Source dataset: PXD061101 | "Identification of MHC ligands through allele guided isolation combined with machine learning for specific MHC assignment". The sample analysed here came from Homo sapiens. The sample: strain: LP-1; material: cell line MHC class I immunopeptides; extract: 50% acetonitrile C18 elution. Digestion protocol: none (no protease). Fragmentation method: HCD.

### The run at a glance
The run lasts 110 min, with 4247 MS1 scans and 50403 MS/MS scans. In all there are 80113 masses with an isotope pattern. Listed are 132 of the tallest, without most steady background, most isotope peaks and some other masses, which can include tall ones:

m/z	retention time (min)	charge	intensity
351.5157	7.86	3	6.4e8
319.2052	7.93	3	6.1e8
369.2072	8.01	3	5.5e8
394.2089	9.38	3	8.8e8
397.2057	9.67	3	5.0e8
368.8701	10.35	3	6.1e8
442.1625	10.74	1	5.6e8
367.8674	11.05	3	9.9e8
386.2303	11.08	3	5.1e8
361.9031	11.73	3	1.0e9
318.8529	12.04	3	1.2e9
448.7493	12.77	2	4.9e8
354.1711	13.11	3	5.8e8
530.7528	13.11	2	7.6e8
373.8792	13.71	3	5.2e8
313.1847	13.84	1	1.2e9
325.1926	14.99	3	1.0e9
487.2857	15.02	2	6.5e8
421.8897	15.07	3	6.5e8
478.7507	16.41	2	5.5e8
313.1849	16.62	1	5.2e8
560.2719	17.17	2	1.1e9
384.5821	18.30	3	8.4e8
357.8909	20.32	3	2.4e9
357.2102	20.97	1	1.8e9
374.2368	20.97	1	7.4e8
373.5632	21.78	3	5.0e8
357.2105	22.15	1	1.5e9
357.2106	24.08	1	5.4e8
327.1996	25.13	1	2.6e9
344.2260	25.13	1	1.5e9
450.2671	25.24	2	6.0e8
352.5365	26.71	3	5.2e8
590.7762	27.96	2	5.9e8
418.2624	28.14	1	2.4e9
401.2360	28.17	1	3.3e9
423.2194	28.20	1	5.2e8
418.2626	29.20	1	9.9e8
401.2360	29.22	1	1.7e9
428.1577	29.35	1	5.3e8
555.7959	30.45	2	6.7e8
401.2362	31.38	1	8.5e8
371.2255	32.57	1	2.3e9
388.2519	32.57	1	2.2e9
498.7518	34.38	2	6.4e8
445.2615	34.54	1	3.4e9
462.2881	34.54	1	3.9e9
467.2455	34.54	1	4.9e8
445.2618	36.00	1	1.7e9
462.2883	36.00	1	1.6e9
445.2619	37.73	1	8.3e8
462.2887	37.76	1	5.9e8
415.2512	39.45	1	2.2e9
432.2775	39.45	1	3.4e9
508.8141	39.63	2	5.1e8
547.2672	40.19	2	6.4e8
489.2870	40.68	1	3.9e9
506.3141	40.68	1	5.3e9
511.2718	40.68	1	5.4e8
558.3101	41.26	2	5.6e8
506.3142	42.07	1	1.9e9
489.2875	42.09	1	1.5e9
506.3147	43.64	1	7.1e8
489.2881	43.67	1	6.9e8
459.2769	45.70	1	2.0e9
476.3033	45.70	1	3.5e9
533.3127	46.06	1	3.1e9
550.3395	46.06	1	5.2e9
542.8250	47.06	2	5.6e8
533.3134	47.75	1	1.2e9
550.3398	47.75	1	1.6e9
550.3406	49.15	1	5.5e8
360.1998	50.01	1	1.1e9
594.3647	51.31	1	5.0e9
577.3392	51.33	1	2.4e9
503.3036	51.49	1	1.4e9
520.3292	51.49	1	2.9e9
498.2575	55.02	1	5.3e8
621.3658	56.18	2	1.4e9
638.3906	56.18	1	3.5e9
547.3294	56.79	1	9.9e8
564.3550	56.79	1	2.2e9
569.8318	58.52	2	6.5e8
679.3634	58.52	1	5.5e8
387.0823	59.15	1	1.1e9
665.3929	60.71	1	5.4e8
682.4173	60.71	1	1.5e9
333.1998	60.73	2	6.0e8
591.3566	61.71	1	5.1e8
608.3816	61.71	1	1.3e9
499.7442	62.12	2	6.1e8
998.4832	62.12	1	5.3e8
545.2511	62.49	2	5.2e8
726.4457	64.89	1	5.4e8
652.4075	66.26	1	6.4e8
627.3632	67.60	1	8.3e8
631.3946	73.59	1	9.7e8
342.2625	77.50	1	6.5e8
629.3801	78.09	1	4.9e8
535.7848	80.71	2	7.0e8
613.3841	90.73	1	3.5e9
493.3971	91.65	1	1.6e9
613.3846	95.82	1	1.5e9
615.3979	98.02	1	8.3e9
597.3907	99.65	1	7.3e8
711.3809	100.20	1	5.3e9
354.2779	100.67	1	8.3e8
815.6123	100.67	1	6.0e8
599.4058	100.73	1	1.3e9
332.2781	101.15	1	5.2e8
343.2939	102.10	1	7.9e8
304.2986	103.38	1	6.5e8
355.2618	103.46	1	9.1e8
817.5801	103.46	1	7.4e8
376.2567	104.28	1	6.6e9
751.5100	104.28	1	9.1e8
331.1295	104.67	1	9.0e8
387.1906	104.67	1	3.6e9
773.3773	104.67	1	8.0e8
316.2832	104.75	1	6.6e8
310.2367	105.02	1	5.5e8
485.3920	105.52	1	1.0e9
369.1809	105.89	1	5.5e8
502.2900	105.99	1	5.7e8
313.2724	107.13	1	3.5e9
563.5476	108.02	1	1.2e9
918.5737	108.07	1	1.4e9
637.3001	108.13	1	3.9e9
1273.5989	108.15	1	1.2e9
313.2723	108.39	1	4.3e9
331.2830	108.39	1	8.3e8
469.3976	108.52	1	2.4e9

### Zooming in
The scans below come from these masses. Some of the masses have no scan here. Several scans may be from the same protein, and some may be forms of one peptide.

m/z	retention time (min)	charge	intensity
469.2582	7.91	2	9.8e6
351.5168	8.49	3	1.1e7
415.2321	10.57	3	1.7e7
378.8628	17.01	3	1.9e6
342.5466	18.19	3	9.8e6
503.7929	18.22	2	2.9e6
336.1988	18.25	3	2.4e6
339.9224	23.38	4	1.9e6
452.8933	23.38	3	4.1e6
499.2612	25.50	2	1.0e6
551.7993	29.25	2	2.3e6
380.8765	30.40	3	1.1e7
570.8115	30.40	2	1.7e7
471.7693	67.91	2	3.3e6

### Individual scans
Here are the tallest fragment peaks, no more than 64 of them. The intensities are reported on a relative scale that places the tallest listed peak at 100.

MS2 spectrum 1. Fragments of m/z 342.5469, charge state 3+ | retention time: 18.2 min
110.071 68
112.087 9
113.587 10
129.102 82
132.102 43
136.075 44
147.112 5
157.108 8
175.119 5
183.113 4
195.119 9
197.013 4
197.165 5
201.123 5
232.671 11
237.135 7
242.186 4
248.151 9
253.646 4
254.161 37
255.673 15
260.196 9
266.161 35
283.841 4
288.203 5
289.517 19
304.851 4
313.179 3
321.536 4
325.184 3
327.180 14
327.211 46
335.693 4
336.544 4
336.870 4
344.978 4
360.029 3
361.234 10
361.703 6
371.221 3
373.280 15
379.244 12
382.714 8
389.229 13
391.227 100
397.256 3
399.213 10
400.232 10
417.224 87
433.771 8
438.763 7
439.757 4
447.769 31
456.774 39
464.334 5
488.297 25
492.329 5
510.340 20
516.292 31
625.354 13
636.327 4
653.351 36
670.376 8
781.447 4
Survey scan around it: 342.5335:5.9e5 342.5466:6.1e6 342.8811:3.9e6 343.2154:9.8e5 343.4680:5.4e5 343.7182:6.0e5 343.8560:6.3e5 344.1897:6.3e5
Possible identities:
- RPYVHKIL (confidence 99%)
Peaks accounted for:
110.071 H immonium
112.087 R-NH3 immonium
132.102 y1+
136.075 Y immonium
237.135 b2-NH3+
242.186 KI internal
254.161 b2+
255.673 y4++
266.161 HK internal
327.180 b5++
336.544 precursor-H2O+++
336.870 precursor-NH3+++
373.280 y3+
379.244 HKI internal
382.714 b6-NH3++
389.229 a3+
391.227 b6++
399.213 b3-H2O+
417.224 b3+
438.763 b7-H2O++
447.769 b7++
488.297 a4+
492.329 y4-H2O+
510.340 y4+
516.292 b4+
625.354 a5+
636.327 b5-NH3+
653.351 b5+
781.447 b6+

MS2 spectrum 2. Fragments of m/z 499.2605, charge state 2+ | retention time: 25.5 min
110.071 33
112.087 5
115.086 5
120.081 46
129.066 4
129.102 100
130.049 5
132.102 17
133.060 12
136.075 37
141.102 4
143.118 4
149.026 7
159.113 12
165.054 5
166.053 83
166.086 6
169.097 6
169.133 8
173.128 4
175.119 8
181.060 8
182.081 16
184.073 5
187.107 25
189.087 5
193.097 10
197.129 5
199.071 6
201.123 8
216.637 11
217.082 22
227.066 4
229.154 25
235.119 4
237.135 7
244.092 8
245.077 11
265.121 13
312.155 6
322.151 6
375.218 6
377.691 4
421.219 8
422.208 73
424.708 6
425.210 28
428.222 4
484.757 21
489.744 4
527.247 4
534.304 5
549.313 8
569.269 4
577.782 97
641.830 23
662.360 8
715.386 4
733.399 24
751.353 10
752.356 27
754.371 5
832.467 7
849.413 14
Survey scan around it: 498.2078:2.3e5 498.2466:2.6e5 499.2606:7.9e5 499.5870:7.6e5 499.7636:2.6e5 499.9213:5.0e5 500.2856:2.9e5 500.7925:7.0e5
Possible identities:
- SPHVIQAVM[Oxidation] (confidence 99%)
Peaks accounted for:
110.071 H immonium
166.053 y1+
201.123 y2-CH4SO+
265.121 y2+
322.151 b3+
421.219 b4+
534.304 b5+
662.360 b6+
715.386 b7-H2O+
733.399 b7+
832.467 b8+

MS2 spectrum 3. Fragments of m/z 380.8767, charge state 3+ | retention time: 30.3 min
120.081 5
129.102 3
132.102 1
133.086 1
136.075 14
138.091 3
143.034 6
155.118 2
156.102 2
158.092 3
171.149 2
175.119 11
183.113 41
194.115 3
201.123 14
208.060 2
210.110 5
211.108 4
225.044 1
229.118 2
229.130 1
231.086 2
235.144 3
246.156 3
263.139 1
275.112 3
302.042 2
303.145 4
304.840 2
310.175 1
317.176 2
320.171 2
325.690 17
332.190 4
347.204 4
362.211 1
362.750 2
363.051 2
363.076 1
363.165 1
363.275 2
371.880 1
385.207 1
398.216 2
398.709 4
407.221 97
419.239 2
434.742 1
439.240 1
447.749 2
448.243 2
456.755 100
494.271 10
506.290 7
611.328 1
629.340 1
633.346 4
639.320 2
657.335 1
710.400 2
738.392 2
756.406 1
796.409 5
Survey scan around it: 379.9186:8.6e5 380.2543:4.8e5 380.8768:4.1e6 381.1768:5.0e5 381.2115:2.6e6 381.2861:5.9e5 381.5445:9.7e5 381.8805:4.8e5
Possible identities:
- EVVYRFTAR (confidence 99%)
Peaks accounted for:
120.081 F immonium
136.075 Y immonium
158.092 y1-NH3+
175.119 y1+
201.123 a2+
211.108 b2-H2O+
229.118 b2+
229.130 y2-NH3+
235.144 VY-CO internal
246.156 y2+
263.139 VY internal
304.840 y7+++
310.175 b3-H2O+
317.176 y5-NH3++
320.171 YR internal
325.690 y5++
347.204 y3+
398.216 y6-H2O++
398.709 y6-NH3++
407.221 y6++
419.239 VYR internal
447.749 y7-H2O++
456.755 y7++
494.271 y4+
506.290 y8++
629.340 b5-H2O+
633.346 y5-NH3+
796.409 y6-NH3+

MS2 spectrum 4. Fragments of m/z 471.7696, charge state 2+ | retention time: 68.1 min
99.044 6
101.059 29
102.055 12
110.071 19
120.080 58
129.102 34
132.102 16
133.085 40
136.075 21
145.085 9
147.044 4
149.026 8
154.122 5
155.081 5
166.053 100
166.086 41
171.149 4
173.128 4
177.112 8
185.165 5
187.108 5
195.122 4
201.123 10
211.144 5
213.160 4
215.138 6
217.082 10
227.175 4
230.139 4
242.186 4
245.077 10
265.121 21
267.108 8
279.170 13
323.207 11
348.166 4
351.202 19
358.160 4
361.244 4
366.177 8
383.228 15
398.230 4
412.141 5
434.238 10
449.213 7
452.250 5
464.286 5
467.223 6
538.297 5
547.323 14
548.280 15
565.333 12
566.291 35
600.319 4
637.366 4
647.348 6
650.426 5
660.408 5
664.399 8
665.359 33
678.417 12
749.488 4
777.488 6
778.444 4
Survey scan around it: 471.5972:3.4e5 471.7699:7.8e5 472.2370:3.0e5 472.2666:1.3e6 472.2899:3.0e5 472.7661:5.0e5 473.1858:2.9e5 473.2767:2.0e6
Possible identities:
- LPGPVTLVM[Oxidation] (confidence 99%)
Peaks accounted for:
102.055 y1-CH4SO+
166.053 y1+
201.123 y2-CH4SO+
211.144 b2+
265.121 y2+
351.202 PGPV internal
452.250 PGPVT internal
464.286 b5+
547.323 b6-H2O+
565.333 b6+
650.426 a7+
660.408 b7-H2O+
678.417 b7+
749.488 a8+
777.488 b8+

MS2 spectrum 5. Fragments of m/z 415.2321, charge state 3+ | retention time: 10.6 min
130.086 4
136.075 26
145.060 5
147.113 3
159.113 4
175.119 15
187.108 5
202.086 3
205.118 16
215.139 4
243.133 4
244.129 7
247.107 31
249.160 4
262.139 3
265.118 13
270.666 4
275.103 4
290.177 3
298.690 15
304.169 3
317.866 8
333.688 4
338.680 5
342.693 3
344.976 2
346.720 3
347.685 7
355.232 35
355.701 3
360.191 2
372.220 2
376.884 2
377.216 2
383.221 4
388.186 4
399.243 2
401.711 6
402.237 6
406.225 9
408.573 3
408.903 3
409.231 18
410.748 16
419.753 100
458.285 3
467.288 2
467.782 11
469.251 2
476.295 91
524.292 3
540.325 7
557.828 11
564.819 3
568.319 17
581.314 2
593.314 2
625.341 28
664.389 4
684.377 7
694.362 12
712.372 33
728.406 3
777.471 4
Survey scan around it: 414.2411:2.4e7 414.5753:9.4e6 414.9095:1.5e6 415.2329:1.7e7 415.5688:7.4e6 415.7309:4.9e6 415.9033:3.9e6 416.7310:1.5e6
Possible identities:
- EYIELHRKR (confidence 90%)
Peaks accounted for:
136.075 Y immonium
175.119 y1+
215.139 IE-CO internal
243.133 IE internal
265.118 a2+
275.103 b2-H2O+
290.177 y4-NH3++
298.690 y4++
317.866 y7+++
346.720 y5-NH3++
355.232 y5++
372.220 y8+++
388.186 b3-H2O+
409.231 precursor-H2O+++
410.748 y6-H2O++
419.753 y6++
467.288 y7-H2O++
467.782 y7-NH3++
476.295 y7++
557.828 y8++

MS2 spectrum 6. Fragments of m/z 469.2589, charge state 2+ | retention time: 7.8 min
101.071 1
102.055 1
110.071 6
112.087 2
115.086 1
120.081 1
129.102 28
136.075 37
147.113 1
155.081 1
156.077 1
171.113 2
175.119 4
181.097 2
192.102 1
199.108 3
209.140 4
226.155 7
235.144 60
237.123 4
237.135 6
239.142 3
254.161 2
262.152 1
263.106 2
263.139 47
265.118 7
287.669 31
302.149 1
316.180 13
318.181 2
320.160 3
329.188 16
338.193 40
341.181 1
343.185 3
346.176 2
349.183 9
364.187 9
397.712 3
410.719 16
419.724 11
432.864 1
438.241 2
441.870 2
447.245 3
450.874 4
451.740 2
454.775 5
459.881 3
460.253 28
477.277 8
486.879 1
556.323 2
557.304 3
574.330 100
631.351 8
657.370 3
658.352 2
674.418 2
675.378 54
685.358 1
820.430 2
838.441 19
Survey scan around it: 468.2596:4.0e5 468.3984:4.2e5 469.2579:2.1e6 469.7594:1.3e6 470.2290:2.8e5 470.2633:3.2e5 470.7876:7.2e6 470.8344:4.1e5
Possible identities:
- VYTPKSSR (confidence 99%)
Peaks accounted for:
112.087 R-NH3 immonium
136.075 Y immonium
171.113 TP-CO internal
175.119 y1+
181.097 TP-H2O internal
199.108 TP internal
226.155 PK internal
235.144 a2+
237.123 YT-CO internal
239.142 y4++
262.152 y2+
263.139 b2+
265.118 YT internal
287.669 y5++
329.188 y6-H2O++
338.193 y6++
346.176 b3-H2O+
349.183 y3+
364.187 b3+
410.719 y7-H2O++
419.724 y7++
460.253 precursor-H2O++
477.277 y4+
556.323 y5-H2O+
557.304 y5-NH3+
574.330 y5+
657.370 y6-H2O+
658.352 b6-H2O+
675.378 y6+
820.430 y7-H2O+
838.441 y7+

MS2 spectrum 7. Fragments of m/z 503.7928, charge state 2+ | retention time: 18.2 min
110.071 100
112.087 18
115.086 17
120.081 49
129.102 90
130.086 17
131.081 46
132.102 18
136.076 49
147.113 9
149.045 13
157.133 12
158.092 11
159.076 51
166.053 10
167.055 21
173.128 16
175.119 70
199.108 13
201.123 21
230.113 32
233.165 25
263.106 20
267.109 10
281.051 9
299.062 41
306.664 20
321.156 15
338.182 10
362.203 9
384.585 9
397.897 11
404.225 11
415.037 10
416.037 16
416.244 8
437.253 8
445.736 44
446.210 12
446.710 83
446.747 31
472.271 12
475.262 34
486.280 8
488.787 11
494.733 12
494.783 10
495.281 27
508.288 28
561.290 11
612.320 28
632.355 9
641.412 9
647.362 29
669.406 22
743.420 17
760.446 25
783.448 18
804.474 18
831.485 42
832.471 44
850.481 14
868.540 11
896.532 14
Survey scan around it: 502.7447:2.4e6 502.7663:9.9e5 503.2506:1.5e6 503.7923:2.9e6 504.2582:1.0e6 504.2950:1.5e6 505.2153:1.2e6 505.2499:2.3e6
Possible identities:
- SAALRAVYR (confidence 99%)
Peaks accounted for:
112.087 R-NH3 immonium
131.081 a2+
136.076 Y immonium
158.092 y1-NH3+
159.076 b2+
175.119 y1+
230.113 b3+
321.156 y2-NH3+
338.182 y2+
416.244 y7-NH3++
437.253 y3+
494.783 precursor-H2O++
495.281 precursor-NH3++
508.288 y4+
641.412 a7+
647.362 y5-NH3+
669.406 b7+
760.446 y6-NH3+
804.474 a8+
831.485 y7-NH3+
832.471 b8+

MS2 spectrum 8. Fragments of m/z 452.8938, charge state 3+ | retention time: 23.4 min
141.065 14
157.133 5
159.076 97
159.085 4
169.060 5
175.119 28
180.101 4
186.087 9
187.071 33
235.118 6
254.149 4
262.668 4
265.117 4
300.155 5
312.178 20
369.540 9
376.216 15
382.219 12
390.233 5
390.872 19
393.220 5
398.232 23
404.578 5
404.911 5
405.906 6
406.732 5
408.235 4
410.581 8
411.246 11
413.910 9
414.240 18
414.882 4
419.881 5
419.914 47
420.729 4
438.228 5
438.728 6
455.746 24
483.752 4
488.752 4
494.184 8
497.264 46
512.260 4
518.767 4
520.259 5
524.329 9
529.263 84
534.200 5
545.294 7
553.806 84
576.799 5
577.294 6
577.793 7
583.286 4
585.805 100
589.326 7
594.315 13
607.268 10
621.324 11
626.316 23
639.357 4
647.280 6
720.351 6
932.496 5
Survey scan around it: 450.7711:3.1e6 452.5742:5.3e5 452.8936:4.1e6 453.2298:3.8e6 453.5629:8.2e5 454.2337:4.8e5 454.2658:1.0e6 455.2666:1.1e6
Possible identities:
- DALM[Oxidation]DRDLVHR (confidence 99%)
Peaks accounted for:
159.076 a2+
169.060 b2-H2O+
175.119 y1+
187.071 b2+
262.668 y4++
300.155 b3+
312.178 y2+
390.872 y9+++
398.232 y6++
411.246 y3+
455.746 y7++
497.264 y8-CH4SO++
520.259 y8-H2O++
524.329 y4+
529.263 y8++
534.200 M[Oxidation]DRD internal
553.806 y9-CH4SO++
576.799 y9-H2O++
577.294 y9-NH3++
577.793 y9-NH3++ 13C
585.805 y9++
589.326 y10-CH4SO++
621.324 y10++
639.357 y5+

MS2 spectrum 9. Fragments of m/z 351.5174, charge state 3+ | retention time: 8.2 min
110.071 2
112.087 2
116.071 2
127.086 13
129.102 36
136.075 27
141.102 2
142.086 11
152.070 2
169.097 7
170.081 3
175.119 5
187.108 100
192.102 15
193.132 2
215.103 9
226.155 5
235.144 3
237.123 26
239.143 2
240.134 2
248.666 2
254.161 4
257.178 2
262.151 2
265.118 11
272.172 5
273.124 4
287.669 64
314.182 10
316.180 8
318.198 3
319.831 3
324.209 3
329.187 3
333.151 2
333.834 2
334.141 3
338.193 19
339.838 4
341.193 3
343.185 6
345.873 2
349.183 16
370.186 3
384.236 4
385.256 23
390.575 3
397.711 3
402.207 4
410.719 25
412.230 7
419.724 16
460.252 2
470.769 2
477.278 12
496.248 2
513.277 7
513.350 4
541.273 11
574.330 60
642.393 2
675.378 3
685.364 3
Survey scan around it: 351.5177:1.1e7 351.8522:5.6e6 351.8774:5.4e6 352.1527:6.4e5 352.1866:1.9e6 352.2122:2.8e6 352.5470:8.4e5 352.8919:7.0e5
Against scan 6, this peptide measures about 115.03 Da heavier. Shared peaks include that scan's y3+, y4+, y4++, y5+, y5++, y6+, y6++ and y7++.
Possible identities:
- DVYTPKSSR (confidence 99%)
Peaks accounted for:
112.087 R-NH3 immonium
136.075 Y immonium
175.119 y1+
187.108 a2+
215.103 b2+
226.155 PK internal
237.123 YT-CO internal
239.143 y4++
262.151 y2+
265.118 YT internal
287.669 y5++
329.187 y6-H2O++
338.193 y6++
349.183 y3+
410.719 y7-H2O++
419.724 y7++
460.252 y4-NH3+
477.278 y4+
574.330 y5+
675.378 y6+

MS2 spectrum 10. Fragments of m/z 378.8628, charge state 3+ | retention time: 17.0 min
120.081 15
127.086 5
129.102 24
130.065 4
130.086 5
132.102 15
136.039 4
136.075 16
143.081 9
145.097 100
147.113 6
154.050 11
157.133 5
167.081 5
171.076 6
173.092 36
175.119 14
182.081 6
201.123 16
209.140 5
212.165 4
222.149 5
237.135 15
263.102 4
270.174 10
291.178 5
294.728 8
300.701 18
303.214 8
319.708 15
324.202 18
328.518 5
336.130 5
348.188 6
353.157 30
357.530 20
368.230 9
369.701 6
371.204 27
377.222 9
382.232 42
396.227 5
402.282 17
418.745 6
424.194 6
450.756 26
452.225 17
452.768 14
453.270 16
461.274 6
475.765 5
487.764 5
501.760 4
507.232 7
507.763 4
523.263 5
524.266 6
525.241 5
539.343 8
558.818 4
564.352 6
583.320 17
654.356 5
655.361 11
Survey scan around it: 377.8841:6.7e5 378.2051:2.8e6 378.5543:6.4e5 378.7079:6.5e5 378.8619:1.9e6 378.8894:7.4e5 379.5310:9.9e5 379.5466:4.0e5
Possible identities:
- SM[Oxidation]FDVHVKR (confidence 99%)
Peaks accounted for:
120.081 F immonium
171.076 b2-CH4SO+
175.119 y1+
270.174 y4++
303.214 y2+
319.708 y5++
357.530 precursor-CH4SO+++
377.222 y6++
402.282 y3+
450.756 y7++
539.343 y4+

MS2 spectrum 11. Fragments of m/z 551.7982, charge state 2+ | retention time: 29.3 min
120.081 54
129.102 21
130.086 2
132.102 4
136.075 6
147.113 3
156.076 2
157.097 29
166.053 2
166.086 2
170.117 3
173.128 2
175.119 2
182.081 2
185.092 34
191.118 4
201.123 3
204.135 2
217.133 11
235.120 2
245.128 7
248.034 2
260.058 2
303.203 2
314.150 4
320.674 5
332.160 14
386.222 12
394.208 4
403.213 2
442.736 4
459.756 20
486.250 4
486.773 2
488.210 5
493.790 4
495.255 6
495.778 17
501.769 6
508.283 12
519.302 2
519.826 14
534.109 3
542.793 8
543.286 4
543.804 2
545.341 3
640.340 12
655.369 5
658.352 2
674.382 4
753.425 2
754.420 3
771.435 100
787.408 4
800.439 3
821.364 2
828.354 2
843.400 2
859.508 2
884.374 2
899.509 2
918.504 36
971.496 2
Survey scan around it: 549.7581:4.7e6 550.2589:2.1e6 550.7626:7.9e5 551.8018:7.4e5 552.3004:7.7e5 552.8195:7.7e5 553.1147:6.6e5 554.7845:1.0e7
Possible identities: no peptide assigned

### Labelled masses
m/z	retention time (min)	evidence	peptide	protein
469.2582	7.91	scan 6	VYTPKSSR	CSNK2B
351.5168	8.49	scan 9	DVYTPKSSR	CSNK2B
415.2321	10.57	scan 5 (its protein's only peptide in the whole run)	EYIELHRKR	NSA2 (rests on one peptide)
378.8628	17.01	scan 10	SM[Oxidation]FDVHVKR	PYGB
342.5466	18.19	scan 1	RPYVHKIL	SF3B1
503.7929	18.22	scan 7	SAALRAVYR	YRDC
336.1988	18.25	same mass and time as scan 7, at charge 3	SAALRAVYR	YRDC
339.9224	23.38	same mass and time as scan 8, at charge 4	DALM[Oxidation]DRDLVHR	SF3B1
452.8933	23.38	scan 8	DALM[Oxidation]DRDLVHR	SF3B1
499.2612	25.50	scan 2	SPHVIQAVM[Oxidation]	SF3B1
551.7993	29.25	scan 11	unknown	-
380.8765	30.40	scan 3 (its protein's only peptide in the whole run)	EVVYRFTAR	KIF2C (rests on one peptide)
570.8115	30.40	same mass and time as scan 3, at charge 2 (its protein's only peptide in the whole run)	EVVYRFTAR	KIF2C (rests on one peptide)
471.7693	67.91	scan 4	LPGPVTLVM[Oxidation]	YRDC

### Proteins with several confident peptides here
- Scans 1, 2 and 8: 3 peptides of Splicing factor 3B subunit 1 (SF3B1, O75533). These scans cover residues 568-575, 1175-1185 and 1223-1231 of its 1304 residues.
- Scans 4 and 7: 2 peptides of Threonylcarbamoyl-AMP synthase (YRDC, Q86U90). These scans cover residues 100-108 and 145-153 of its 279 residues.
- Scans 6 and 9: 2 peptides of Casein kinase II subunit beta (CSNK2B, P67870). These scans cover residues 142-150 of its 215 residues.